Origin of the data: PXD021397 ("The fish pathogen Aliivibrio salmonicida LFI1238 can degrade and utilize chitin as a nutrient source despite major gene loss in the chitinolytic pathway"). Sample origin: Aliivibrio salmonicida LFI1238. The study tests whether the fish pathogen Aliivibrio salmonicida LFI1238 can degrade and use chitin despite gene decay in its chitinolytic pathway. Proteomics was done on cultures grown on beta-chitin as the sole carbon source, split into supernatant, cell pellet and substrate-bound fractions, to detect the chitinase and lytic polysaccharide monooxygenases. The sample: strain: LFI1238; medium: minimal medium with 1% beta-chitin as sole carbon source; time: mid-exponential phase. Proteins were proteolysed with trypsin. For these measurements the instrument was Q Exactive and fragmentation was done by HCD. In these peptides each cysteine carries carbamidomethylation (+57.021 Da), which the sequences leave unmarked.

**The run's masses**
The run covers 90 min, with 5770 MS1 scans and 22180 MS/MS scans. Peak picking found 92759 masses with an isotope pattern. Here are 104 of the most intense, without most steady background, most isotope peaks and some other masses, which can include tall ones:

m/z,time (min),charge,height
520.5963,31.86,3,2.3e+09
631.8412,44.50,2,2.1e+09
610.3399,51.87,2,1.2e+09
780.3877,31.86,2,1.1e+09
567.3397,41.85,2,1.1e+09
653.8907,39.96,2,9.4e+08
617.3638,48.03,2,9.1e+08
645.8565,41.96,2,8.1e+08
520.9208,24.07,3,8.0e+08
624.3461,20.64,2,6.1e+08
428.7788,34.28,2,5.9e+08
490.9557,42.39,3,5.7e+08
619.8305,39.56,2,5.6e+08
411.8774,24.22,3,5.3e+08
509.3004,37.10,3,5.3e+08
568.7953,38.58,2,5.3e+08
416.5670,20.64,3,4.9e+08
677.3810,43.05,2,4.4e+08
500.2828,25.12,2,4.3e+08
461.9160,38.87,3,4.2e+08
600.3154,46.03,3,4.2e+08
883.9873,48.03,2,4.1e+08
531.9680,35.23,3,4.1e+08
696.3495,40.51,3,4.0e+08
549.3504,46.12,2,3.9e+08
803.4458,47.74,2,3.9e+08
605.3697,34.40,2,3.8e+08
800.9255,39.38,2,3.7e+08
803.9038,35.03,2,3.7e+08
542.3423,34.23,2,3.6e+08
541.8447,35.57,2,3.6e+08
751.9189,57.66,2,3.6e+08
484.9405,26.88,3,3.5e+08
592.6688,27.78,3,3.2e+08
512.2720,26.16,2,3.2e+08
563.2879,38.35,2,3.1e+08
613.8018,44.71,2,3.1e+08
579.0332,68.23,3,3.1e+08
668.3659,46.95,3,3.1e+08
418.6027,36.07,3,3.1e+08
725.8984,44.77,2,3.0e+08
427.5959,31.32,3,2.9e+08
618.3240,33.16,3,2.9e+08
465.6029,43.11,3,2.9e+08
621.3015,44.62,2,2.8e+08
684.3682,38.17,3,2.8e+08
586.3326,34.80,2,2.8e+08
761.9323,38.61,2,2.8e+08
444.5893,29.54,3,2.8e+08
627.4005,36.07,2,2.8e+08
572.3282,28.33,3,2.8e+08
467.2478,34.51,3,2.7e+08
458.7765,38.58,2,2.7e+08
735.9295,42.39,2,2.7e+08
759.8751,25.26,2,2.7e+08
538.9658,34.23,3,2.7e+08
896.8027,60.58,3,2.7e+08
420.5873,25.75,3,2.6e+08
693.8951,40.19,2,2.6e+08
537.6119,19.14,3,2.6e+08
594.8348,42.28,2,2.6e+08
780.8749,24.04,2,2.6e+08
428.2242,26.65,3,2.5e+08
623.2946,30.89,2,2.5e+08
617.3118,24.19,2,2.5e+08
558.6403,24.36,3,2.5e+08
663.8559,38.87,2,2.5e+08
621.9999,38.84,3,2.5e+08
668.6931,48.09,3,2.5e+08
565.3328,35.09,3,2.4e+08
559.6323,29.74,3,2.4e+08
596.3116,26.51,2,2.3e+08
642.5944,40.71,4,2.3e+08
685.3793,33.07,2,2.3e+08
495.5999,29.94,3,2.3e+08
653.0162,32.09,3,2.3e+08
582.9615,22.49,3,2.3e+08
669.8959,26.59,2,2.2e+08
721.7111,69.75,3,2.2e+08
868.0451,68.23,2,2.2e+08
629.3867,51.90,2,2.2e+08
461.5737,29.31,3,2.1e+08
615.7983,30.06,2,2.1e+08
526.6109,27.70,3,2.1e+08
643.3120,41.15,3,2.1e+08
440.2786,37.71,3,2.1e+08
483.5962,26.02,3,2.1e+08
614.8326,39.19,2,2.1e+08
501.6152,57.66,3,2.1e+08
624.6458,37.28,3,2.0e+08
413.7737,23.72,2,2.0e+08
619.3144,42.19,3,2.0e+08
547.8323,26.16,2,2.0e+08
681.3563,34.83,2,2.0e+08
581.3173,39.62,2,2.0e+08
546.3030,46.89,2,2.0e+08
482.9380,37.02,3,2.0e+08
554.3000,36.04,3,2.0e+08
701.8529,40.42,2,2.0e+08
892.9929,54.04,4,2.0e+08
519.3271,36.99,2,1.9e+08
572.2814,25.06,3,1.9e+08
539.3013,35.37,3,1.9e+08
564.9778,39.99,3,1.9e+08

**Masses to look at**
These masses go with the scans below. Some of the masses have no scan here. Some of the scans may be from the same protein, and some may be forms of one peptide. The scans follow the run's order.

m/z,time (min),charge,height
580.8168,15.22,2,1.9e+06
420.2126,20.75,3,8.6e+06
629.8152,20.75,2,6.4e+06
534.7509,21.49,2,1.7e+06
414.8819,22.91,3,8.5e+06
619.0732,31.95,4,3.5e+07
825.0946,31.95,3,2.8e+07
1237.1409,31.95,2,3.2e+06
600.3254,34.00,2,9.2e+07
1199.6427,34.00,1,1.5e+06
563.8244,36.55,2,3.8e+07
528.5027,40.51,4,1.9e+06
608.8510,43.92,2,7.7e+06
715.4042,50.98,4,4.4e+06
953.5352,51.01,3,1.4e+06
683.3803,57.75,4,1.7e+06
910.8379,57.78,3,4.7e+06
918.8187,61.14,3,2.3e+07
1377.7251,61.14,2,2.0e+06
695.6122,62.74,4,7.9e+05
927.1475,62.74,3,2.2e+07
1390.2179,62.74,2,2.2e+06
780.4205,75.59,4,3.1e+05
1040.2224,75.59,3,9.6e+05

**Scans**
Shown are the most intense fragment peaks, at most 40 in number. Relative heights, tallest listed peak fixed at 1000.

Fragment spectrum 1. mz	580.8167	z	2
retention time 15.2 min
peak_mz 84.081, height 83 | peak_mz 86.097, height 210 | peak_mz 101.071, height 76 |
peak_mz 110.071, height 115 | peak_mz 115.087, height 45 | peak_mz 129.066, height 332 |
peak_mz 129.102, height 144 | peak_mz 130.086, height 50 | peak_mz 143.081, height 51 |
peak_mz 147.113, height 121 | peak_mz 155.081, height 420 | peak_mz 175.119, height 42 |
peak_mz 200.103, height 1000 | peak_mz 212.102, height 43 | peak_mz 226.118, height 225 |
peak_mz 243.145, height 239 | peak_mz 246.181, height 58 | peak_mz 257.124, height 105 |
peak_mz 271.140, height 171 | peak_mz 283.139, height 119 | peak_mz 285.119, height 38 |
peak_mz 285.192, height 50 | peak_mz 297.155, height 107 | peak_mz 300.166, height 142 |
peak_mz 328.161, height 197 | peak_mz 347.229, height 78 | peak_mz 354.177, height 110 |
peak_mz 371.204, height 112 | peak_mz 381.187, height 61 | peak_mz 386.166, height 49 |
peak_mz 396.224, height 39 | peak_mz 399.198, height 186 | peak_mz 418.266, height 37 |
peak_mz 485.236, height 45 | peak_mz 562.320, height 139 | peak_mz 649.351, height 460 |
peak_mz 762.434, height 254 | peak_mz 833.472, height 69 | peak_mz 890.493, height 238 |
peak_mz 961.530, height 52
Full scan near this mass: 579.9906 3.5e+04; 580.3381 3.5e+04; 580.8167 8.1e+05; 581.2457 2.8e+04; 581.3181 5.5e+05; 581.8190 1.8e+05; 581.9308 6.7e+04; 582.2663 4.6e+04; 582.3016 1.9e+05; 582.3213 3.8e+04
Identified fragments:
- 147.11: y1+
- 246.18: y2+
- 347.23: y3+
- 418.27: y4+
- 562.32: y6+
- 649.35: y7+
- 762.43: y8+
- 833.47: y9+
- 890.49: y10+
- 961.53: y11+
- 129.07: b2+
- 200.10: b3+
- 271.14: b4+
- 328.16: b5+
- 399.20: b6+
- 129.10: y1-H2O+
- 130.09: y1-NH3+
- 381.19: b6-H2O+
- 101.07: a2+
- 243.15: a4+
- 300.17: a5+
- 371.20: a6+
- 115.09: internal-AA-CO
- 143.08: internal-AA
- 257.12: internal-GAAG
- 84.08: imm(K-NH3)
- 86.10: imm(L/I)
Best candidate: AGAAGAISGSATVK
Confidence: 0.99
Protein: Tryptophan synthase alpha chain (trpA, B6EJA2)

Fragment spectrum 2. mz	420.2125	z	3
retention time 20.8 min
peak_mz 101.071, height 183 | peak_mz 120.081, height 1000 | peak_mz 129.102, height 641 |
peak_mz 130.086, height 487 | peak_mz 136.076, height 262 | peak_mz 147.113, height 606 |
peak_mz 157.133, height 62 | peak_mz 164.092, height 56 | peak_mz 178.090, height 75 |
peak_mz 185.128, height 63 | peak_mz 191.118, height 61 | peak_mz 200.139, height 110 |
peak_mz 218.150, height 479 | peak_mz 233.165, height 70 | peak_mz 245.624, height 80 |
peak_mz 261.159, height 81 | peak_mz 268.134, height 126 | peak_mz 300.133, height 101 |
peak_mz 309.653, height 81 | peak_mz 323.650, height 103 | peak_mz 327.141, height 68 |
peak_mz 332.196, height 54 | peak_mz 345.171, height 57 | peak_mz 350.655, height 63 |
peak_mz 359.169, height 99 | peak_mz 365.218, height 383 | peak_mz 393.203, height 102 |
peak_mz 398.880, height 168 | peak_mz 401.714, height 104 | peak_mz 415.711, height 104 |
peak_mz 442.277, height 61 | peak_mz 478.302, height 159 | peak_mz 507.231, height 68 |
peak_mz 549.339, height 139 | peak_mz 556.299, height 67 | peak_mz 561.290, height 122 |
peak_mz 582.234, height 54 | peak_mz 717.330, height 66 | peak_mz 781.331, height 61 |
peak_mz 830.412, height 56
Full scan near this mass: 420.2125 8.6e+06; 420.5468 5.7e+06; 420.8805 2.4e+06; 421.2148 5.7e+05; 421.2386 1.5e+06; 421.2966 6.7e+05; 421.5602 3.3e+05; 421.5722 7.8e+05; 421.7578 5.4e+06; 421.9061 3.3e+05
Identified fragments:
- 147.11: y1+
- 218.15: y2+
- 365.22: y3+
- 478.30: y4+
- 549.34: y5+
- 556.30: y9++
- 582.23: b4+
- 781.33: b6+
- 129.10: y1-H2O+
- 130.09: y1-NH3+
- 200.14: y2-H2O+
- 717.33: b6-CH4SO+
- 830.41: b7-CH4SO+
- 398.88: parent-CH4SO+++
- 157.13: internal-AL-CO
- 185.13: internal-AL
- 233.17: internal-LF-CO
- 261.16: internal-LF
- 332.20: internal-ALF
- 101.07: imm(Q)
- 120.08: imm(F)
- 136.08: imm(Y)
Best candidate: M[+15.9949]DRYQALFAK
Confidence: 0.99
Protein: Tryptophan synthase alpha chain (trpA, B6EJA2)

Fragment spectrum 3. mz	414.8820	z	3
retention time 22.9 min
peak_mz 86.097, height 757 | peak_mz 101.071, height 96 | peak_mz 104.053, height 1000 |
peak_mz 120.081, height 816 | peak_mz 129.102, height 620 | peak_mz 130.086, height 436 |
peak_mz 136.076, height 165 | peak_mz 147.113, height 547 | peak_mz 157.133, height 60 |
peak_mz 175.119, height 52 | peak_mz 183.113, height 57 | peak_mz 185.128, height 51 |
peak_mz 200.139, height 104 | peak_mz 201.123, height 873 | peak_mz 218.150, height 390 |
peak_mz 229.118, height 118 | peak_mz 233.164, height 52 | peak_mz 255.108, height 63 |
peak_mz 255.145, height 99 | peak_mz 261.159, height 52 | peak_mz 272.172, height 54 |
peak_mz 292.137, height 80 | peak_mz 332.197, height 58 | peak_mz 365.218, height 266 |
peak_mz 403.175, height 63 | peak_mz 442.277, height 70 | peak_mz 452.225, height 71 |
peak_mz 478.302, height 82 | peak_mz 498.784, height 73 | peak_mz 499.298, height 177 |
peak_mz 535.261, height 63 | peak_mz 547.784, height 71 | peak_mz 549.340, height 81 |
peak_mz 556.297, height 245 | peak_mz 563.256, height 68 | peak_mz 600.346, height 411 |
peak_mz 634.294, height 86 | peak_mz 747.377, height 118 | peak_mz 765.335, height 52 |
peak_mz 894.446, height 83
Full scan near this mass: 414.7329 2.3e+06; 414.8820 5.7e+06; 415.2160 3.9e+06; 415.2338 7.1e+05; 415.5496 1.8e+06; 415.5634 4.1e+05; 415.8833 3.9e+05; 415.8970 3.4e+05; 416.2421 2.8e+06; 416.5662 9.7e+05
Relative to scan 2, the neutral mass is about 15.99 Da lighter. Shared peaks include scan 2's y1+, y2+, y3+, y4+, y5+ and y9++. Shifted by that mass: that scan's b6+ to 765.34.
Identified fragments:
- 147.11: y1+
- 218.15: y2+
- 365.22: y3+
- 183.11: y3++
- 478.30: y4+
- 549.34: y5+
- 498.78: y8++
- 556.30: y9++
- 403.18: b3+
- 765.34: b6+
- 129.10: y1-H2O+
- 130.09: y1-NH3+
- 200.14: y2-H2O+
- 201.12: y2-NH3+
- 547.78: y9-NH3++
- 157.13: internal-AL-CO
- 185.13: internal-AL
- 233.16: internal-LF-CO
- 261.16: internal-LF
- 332.20: internal-ALF
- 563.26: internal-DRYQ
- 86.10: imm(L/I)
- 101.07: imm(Q)
- 104.05: imm(M)
- 120.08: imm(F)
- 136.08: imm(Y)
Best candidate: MDRYQALFAK
Confidence: 0.99
Protein: Tryptophan synthase alpha chain (trpA, B6EJA2)

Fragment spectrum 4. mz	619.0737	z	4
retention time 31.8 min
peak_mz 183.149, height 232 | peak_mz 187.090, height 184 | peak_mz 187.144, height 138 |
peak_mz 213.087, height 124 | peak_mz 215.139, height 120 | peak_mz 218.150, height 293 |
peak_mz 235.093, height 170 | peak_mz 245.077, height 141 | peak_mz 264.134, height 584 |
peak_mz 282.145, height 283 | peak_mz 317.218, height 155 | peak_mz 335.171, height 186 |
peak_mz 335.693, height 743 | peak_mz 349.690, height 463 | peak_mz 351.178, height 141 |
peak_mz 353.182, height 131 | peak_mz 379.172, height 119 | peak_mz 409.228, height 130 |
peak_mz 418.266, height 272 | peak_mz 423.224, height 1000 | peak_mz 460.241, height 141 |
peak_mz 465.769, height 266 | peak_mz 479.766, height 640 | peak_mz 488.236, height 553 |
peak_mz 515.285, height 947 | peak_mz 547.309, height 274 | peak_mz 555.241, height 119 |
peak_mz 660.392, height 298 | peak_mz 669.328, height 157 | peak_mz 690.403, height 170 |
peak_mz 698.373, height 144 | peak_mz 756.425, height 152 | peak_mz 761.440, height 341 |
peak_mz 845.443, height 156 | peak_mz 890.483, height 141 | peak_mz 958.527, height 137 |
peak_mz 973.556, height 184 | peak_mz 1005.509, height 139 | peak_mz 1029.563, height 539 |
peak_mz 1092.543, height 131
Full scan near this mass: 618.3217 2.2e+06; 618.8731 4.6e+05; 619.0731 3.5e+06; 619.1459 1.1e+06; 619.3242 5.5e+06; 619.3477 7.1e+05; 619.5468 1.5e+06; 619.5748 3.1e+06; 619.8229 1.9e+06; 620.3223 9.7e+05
Identified fragments:
- 218.15: y2+
- 317.22: y3+
- 418.27: y4+
- 547.31: y5+
- 660.39: y6+
- 761.44: y7+
- 890.48: y8+
- 1005.51: y9+
- 1092.54: y10+
- 351.18: b3+
- 488.24: b4+
- 698.37: b6+
- 349.69: b6++
- 845.44: b7+
- 423.22: b7++
- 958.53: b8+
- 479.77: b8++
- 1029.56: b9+
- 515.29: b9++
- 460.24: a4+
- 187.14: internal-TL-CO
- 215.14: internal-TL
- 245.08: internal-DE
- 264.13: internal-PPS-H2O
- 282.15: internal-PPS
- 353.18: internal-APPS
- 555.24: internal-PPSASD
Best candidate: HNVHPIFIAPPSASDETLETVAK
Confidence: 0.99
Protein: Tryptophan synthase alpha chain (trpA, B6EJA2)

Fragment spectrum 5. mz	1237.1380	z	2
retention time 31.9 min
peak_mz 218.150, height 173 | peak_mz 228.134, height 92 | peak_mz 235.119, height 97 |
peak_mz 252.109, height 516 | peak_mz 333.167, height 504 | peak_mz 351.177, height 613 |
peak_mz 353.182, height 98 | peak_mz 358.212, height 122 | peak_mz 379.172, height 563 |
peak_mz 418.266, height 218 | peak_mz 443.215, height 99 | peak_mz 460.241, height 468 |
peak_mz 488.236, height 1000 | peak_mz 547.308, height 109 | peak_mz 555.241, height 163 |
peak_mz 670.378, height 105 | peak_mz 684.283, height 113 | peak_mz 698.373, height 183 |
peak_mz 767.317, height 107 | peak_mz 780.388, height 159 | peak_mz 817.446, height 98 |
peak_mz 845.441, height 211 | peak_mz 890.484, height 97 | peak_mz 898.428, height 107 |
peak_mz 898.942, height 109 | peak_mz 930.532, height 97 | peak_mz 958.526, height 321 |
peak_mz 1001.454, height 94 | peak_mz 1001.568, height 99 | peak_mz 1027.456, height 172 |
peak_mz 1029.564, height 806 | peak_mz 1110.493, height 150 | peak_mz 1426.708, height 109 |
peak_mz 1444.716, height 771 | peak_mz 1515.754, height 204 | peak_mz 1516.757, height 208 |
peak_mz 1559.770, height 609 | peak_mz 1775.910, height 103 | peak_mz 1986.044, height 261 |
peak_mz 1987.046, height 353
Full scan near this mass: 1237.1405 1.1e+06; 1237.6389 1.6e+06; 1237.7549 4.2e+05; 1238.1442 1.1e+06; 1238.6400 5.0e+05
Same neutral mass as scan 4, in a different charge state and at about the same time. Shared peaks include scan 4's b6+, b7+, b8+, b9+, y2+, y4+, y5+ and y8+.
Identified fragments:
- 218.15: y2+
- 418.27: y4+
- 547.31: y5+
- 890.48: y8+
- 1444.72: y14+
- 1515.75: y15+
- 1775.91: y17+
- 1986.04: y19+
- 252.11: b2+
- 351.18: b3+
- 488.24: b4+
- 698.37: b6+
- 845.44: b7+
- 958.53: b8+
- 1029.56: b9+
- 1426.71: y14-H2O+
- 333.17: b3-H2O+
- 898.94: b17-NH3++
- 460.24: a4+
- 670.38: a6+
- 817.45: a7+
- 930.53: a8+
- 1001.57: a9+
- 235.12: internal-HP
- 353.18: internal-APPS
- 358.21: internal-PIF
- 555.24: internal-PPSASD
- 1516.76: y15+ isotope
- 1987.05: y19+ isotope
Best candidate: HNVHPIFIAPPSASDETLETVAK
Confidence: 0.99
Protein: Tryptophan synthase alpha chain (trpA, B6EJA2)

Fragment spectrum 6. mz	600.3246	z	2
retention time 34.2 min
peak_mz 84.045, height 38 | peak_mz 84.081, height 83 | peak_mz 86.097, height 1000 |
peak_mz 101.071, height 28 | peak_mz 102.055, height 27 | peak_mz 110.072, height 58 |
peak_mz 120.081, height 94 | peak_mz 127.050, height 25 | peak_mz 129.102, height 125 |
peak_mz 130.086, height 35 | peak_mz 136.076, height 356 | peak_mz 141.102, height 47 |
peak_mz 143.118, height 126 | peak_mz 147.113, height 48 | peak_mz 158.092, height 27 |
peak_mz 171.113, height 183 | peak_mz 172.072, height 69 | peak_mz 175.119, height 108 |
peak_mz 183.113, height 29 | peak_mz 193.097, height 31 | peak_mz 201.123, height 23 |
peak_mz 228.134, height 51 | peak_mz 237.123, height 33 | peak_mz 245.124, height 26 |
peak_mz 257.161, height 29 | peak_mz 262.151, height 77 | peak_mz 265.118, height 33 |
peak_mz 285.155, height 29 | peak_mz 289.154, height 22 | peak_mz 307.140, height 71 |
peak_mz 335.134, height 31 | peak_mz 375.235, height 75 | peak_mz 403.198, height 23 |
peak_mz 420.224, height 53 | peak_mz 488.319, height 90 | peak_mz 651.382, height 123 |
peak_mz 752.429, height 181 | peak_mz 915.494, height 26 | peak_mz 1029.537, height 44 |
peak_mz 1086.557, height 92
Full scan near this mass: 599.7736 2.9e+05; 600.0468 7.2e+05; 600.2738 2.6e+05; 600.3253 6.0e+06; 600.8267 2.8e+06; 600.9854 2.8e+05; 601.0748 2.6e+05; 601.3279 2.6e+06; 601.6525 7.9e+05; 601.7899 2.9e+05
Identified fragments:
- 175.12: y1+
- 262.15: y2+
- 375.24: y3+
- 488.32: y4+
- 651.38: y5+
- 752.43: y6+
- 915.49: y7+
- 1029.54: y9+
- 1086.56: y10+
- 171.11: b2+
- 228.13: b3+
- 285.16: b4+
- 158.09: y1-NH3+
- 245.12: y2-NH3+
- 143.12: a2+
- 257.16: a4+
- 172.07: internal-GGG
- 183.11: internal-LS-H2O
- 201.12: internal-LS
- 237.12: internal-YT-CO
- 265.12: internal-YT
- 335.13: internal-GGGY
- 86.10: imm(L/I)
- 136.08: imm(Y)
Best candidate: LGGGYTYLLSR
Confidence: 0.99
Protein: Tryptophan synthase alpha chain (trpA, B6EJA2)

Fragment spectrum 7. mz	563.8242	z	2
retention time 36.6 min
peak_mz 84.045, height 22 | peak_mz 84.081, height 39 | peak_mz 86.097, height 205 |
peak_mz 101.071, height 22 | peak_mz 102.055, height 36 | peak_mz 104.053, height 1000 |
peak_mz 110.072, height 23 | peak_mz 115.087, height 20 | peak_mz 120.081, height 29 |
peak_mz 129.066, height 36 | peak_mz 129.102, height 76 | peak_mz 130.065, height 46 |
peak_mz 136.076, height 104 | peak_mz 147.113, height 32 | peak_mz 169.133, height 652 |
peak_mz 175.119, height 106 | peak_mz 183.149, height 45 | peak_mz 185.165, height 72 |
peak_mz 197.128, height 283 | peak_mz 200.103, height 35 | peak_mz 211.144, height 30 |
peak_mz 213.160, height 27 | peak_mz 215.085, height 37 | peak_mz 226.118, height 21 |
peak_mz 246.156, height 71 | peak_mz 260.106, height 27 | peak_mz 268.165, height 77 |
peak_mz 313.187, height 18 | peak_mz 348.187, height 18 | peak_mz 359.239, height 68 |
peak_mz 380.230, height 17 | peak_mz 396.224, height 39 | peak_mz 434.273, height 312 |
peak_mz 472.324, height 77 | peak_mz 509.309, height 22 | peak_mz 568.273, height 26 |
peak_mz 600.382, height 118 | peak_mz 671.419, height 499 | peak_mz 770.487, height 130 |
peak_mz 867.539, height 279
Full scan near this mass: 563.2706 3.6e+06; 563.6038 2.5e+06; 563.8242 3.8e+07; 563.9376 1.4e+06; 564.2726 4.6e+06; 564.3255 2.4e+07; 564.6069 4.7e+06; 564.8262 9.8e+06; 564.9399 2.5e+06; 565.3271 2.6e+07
Identified fragments:
- 175.12: y1+
- 246.16: y2+
- 359.24: y3+
- 472.32: y4+
- 600.38: y5+
- 671.42: y6+
- 770.49: y7+
- 867.54: y8+
- 434.27: y8++
- 129.07: b2+
- 260.11: b3+
- 101.07: a2+
- 169.13: internal-PV-CO
- 197.13: internal-PV
- 200.10: internal-AQ
- 268.17: internal-PVA
- 313.19: internal-AQL
- 396.22: internal-PVAQ
- 509.31: internal-PVAQL
- 84.05: imm(Q-NH3)
- 86.10: imm(L/I)
- 104.05: imm(M)
Best candidate: AGMPVAQLLAR
Confidence: 0.99
Protein: Tryptophan synthase alpha chain (trpA, B6EJA2)

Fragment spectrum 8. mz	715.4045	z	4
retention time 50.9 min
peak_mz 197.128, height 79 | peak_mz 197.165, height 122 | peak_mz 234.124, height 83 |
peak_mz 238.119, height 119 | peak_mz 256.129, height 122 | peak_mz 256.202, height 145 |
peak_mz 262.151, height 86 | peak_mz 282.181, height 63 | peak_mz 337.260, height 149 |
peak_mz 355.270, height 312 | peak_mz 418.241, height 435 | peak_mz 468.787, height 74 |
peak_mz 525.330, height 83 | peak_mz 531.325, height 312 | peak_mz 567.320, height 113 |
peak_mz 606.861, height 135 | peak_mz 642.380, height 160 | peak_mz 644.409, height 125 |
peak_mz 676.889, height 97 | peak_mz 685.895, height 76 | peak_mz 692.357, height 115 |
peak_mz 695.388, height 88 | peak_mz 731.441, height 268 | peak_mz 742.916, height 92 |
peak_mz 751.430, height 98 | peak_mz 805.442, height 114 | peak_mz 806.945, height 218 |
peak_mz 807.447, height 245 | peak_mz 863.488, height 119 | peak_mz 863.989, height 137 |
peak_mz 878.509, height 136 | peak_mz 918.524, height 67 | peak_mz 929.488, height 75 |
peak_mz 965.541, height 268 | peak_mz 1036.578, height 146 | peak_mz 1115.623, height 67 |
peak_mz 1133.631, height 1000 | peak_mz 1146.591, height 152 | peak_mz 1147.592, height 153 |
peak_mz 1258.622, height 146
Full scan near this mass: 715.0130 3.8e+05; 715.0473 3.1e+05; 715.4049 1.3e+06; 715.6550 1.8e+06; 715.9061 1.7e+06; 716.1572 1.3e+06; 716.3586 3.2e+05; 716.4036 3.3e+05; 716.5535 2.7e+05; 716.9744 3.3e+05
Identified fragments:
- 262.15: y2+
- 418.24: y4+
- 531.33: y5+
- 644.41: y6+
- 731.44: y7+
- 878.51: y8+
- 965.54: y9+
- 1036.58: y10+
- 1133.63: y11+
- 567.32: y11++
- 355.27: b3+
- 468.79: b8++
- 525.33: b9++
- 606.86: b10++
- 642.38: b11++
- 685.90: b12++
- 742.92: b13++
- 806.95: b14++
- 863.49: b15++
- 1115.62: y11-H2O+
- 337.26: b3-H2O+
- 676.89: b12-H2O++
- 238.12: internal-PAS-H2O
- 256.13: internal-PAS
- 282.18: internal-IPA
- 695.39: internal-PALYHL
- 807.45: b14++ isotope
- 863.99: b15++ isotope
Best candidate: KLIPALYHLYASNQLPASFSILGVSR
Confidence: 0.99
Protein: Glucose-6-phosphate 1-dehydrogenase (zwf, B6ERV7)

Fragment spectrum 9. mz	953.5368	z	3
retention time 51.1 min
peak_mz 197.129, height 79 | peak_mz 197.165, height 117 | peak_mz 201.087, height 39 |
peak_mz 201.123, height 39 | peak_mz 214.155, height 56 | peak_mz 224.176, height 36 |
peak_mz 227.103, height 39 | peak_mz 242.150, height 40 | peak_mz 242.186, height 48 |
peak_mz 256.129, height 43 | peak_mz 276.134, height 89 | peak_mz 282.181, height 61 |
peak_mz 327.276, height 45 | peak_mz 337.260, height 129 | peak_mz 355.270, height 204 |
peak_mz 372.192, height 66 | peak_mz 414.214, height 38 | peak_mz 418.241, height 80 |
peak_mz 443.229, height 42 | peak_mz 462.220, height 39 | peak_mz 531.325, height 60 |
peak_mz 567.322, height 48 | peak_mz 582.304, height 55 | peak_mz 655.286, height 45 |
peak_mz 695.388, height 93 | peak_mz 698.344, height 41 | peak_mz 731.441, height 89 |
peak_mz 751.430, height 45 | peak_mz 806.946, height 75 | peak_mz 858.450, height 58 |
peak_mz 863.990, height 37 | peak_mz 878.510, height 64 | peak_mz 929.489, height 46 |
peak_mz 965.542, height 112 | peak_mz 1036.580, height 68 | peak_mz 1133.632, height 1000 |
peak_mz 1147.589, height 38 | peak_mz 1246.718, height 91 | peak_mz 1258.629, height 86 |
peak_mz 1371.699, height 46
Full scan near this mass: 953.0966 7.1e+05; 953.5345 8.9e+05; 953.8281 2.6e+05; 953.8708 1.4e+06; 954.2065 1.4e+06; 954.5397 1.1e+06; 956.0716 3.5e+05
Same neutral mass as scan 8, in a different charge state and at about the same time. The peaks in common include that scan's y4+, y5+, y7+, y8+, y9+, y10+, y11+ and y11++.
Identified fragments:
- 418.24: y4+
- 531.33: y5+
- 731.44: y7+
- 878.51: y8+
- 965.54: y9+
- 1036.58: y10+
- 1133.63: y11+
- 567.32: y11++
- 1246.72: y12+
- 242.19: b2+
- 355.27: b3+
- 806.95: b14++
- 224.18: b2-H2O+
- 337.26: b3-H2O+
- 327.28: a3+
- 201.12: internal-SI
- 214.16: internal-QL-CO
- 242.15: internal-QL
- 256.13: internal-PAS
- 282.18: internal-IPA
- 414.21: internal-LYH
- 443.23: internal-SNQL
- 582.30: internal-PALYH
- 695.39: internal-PALYHL
Best candidate: KLIPALYHLYASNQLPASFSILGVSR
Confidence: 0.90
Protein: Glucose-6-phosphate 1-dehydrogenase (zwf, B6ERV7)

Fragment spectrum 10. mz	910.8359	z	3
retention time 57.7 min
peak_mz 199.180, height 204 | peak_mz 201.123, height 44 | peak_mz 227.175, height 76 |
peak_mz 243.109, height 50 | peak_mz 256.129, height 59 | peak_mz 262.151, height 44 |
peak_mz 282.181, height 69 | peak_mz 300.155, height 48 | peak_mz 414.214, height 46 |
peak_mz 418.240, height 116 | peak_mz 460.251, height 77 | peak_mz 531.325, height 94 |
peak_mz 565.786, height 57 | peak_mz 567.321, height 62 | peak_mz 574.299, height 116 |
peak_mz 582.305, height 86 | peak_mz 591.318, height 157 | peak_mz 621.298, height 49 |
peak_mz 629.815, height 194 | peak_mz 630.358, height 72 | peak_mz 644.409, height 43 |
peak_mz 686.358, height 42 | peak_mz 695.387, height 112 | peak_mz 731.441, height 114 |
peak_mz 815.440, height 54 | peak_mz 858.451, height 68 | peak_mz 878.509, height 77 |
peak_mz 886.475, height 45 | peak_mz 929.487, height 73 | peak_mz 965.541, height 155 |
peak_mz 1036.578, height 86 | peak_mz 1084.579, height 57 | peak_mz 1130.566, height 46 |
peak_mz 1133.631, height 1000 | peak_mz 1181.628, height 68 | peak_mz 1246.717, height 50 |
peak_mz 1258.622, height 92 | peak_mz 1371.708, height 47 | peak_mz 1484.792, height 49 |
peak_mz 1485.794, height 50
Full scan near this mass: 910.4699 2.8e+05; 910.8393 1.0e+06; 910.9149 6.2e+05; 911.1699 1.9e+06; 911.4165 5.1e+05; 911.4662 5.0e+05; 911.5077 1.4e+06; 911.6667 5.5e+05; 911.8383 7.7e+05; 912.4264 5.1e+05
Against scan 9, this peptide measures about 128.10 Da lighter. Recurring here: scan 9's y5+, y7+, y8+, y9+, y10+, y11+, y11++ and y12+.
Identified fragments:
- 262.15: y2+
- 418.24: y4+
- 531.33: y5+
- 644.41: y6+
- 731.44: y7+
- 878.51: y8+
- 965.54: y9+
- 1036.58: y10+
- 1133.63: y11+
- 567.32: y11++
- 1246.72: y12+
- 227.18: b2+
- 1484.79: b13+
- 815.44: y16-NH3++
- 199.18: a2+
- 201.12: internal-SI
- 243.11: internal-NQ
- 256.13: internal-PAS
- 282.18: internal-IPA
- 414.21: internal-LYH
- 582.31: internal-PALYH
- 695.39: internal-PALYHL
- 1485.79: b13+ isotope
Best candidate: LIPALYHLYASNQLPASFSILGVSR
Confidence: 0.90
Protein: Glucose-6-phosphate 1-dehydrogenase (zwf, B6ERV7)

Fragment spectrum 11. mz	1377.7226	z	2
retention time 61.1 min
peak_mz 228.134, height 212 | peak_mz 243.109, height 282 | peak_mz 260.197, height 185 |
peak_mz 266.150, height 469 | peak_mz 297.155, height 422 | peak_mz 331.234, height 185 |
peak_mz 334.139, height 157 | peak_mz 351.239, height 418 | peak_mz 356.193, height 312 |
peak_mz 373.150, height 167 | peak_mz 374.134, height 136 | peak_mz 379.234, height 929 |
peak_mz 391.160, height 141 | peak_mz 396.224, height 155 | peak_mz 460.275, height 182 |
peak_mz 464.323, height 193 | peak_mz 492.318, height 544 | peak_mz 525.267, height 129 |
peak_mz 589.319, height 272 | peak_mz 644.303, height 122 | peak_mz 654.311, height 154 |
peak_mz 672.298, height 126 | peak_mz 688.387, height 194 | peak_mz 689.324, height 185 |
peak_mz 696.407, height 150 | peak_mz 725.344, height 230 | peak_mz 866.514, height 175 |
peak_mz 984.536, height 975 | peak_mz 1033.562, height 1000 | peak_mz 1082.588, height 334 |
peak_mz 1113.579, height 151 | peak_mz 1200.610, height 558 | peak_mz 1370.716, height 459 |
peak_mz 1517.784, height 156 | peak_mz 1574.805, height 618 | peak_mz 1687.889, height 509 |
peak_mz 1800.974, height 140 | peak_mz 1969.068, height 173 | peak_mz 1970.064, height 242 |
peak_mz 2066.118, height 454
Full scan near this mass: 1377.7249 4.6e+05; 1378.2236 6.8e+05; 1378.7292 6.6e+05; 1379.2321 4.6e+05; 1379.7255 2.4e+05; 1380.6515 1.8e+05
Identified fragments:
- 260.20: y2+
- 331.23: y3+
- 460.28: y4+
- 589.32: y5+
- 688.39: y6+
- 984.54: y9+
- 1113.58: y10+
- 1200.61: y11+
- 1370.72: y13+
- 1517.78: y14+
- 1574.81: y15+
- 1687.89: y16+
- 1800.97: y17+
- 1969.07: y19+
- 2066.12: y20+
- 1033.56: y20++
- 228.13: b2+
- 356.19: b3+
- 689.32: b6+
- 672.30: b6-NH3+
- 243.11: internal-NQ
- 266.15: internal-APP
- 297.16: internal-PAQ
- 334.14: internal-FDA
- 379.23: internal-PPAI
- 391.16: internal-QFD
- 396.22: internal-PAQV
- 492.32: internal-PPAIL
- 525.27: internal-PAQVE
- 654.31: internal-PAQVEE
- 1970.06: y19+ isotope
Best candidate: LNQFDAPPAILGFGISEPAQVEEAIK
Confidence: 0.99
Protein: Tryptophan synthase alpha chain (trpA, B6EJA2)

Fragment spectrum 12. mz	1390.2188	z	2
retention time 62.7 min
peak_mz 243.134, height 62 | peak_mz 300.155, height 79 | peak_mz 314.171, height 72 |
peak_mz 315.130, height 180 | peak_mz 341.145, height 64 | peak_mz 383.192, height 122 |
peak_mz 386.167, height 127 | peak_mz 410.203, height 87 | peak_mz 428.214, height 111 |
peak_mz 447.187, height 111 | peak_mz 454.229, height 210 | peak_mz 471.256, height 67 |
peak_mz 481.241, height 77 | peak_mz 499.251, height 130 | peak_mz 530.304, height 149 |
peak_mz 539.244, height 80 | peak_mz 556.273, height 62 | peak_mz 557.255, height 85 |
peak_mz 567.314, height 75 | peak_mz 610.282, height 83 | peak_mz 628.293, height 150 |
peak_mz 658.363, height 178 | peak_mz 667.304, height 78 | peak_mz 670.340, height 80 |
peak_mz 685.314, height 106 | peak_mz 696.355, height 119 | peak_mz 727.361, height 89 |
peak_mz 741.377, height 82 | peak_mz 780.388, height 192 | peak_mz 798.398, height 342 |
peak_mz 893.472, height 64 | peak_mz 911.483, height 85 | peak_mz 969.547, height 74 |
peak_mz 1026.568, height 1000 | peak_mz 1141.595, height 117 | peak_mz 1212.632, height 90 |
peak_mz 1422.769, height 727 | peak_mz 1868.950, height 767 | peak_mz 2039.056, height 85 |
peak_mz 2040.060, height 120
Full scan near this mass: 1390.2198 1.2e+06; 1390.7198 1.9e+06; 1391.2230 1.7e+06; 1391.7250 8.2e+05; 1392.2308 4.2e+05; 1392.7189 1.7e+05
Identified fragments:
- 530.30: y5+
- 658.36: y6+
- 969.55: y9+
- 1026.57: y10+
- 1141.60: y11+
- 1212.63: y12+
- 1422.77: y14+
- 1868.95: y18+
- 2039.06: y20+
- 315.13: b4+
- 386.17: b5+
- 499.25: b6+
- 628.29: b7+
- 741.38: b8+
- 798.40: b9+
- 911.48: b10+
- 481.24: b6-H2O+
- 610.28: b7-H2O+
- 780.39: b9-H2O+
- 893.47: b10-H2O+
- 471.26: a6+
- 243.13: internal-LE
- 300.16: internal-DAL
- 314.17: internal-ALE
- 341.15: internal-ADGP
- 447.19: internal-PFSD
- 454.23: internal-PLADG
- 2040.06: y20+ isotope
Best candidate: AGADALELGIPFSDPLADGPTIQGANIR
Confidence: 0.99
Protein: Tryptophan synthase alpha chain (trpA, B6EJA2)

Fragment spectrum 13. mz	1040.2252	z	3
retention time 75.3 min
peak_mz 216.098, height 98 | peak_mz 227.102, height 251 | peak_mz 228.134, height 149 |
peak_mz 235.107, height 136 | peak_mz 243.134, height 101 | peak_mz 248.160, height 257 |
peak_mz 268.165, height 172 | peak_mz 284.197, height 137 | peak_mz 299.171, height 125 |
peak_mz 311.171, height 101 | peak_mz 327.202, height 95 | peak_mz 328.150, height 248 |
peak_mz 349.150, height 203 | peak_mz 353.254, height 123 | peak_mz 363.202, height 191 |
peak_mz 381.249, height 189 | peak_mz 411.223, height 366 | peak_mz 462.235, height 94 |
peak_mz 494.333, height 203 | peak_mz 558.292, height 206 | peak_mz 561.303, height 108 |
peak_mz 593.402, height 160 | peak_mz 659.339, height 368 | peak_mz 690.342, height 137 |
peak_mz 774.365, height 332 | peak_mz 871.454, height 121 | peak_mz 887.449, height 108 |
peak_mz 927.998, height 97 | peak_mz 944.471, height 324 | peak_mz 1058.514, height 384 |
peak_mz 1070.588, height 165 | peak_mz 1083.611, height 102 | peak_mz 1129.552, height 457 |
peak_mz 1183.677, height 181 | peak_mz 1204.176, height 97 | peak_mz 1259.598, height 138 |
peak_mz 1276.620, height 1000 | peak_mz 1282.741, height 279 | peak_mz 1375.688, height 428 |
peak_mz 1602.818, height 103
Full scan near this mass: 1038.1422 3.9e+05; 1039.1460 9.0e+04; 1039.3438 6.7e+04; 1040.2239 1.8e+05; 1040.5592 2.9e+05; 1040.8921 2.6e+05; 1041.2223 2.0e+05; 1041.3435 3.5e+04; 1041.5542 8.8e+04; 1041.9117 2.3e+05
Identified fragments:
- 248.16: y2+
- 411.22: y3+
- 558.29: y4+
- 659.34: y5+
- 774.37: y6+
- 887.45: y7+
- 944.47: y8+
- 1058.51: y9+
- 1129.55: y10+
- 1276.62: y11+
- 1375.69: y12+
- 1602.82: y14+
- 363.20: b3+
- 690.34: b6+
- 1070.59: b10+
- 1183.68: b11+
- 1282.74: b12+
- 1259.60: y11-NH3+
- 227.10: internal-PE
- 228.13: internal-NL
- 235.11: internal-YA
- 268.17: internal-PIG
- 284.20: internal-IGL
- 299.17: internal-ANL
- 327.20: internal-NLV
- 328.15: internal-PET
- 349.15: internal-YAN
- 381.25: internal-PIGL
- 462.24: internal-YANL
- 494.33: internal-PIGLL
- 593.40: internal-PIGLLV
Best candidate: AKYPETPIGLLVYANLVFANGIDTFYTK
Confidence: 0.98
Protein: Tryptophan synthase alpha chain (trpA, B6EJA2)

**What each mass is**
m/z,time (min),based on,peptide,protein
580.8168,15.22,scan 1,AGAAGAISGSATVK,trpA
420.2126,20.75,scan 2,M[+15.9949]DRYQALFAK,trpA
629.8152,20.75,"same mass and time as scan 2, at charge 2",M[+15.9949]DRYQALFAK,trpA
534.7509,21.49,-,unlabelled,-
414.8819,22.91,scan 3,MDRYQALFAK,trpA
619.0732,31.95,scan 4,HNVHPIFIAPPSASDETLETVAK,trpA
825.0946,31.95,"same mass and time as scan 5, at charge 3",HNVHPIFIAPPSASDETLETVAK,trpA
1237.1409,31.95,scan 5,HNVHPIFIAPPSASDETLETVAK,trpA
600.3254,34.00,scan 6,LGGGYTYLLSR,trpA
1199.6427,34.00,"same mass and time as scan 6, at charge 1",LGGGYTYLLSR,trpA
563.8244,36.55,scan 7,AGMPVAQLLAR,trpA
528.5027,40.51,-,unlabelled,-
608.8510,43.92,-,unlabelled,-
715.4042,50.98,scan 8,KLIPALYHLYASNQLPASFSILGVSR,zwf
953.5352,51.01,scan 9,KLIPALYHLYASNQLPASFSILGVSR,zwf
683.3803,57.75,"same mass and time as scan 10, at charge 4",LIPALYHLYASNQLPASFSILGVSR,zwf
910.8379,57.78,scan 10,LIPALYHLYASNQLPASFSILGVSR,zwf
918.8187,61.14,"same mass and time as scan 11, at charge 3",LNQFDAPPAILGFGISEPAQVEEAIK,trpA
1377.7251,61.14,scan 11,LNQFDAPPAILGFGISEPAQVEEAIK,trpA
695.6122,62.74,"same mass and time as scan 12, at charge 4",AGADALELGIPFSDPLADGPTIQGANIR,trpA
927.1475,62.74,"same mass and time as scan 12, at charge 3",AGADALELGIPFSDPLADGPTIQGANIR,trpA
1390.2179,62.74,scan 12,AGADALELGIPFSDPLADGPTIQGANIR,trpA
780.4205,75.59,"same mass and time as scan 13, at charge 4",AKYPETPIGLLVYANLVFANGIDTFYTK,trpA
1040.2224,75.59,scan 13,AKYPETPIGLLVYANLVFANGIDTFYTK,trpA

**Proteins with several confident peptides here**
- Scans 1, 2, 3, 4, 5, 6, 7, 11, 12 and 13: 8 peptides of Tryptophan synthase alpha chain (trpA, B6EJA2). These scans cover residues 1-10, 43-70, 90-117, 146-179 and 189-239 of its 268 residues.
- Scans 8, 9 and 10: 2 peptides of Glucose-6-phosphate 1-dehydrogenase (zwf, B6ERV7). These scans cover residues 22-47 of its 500 residues.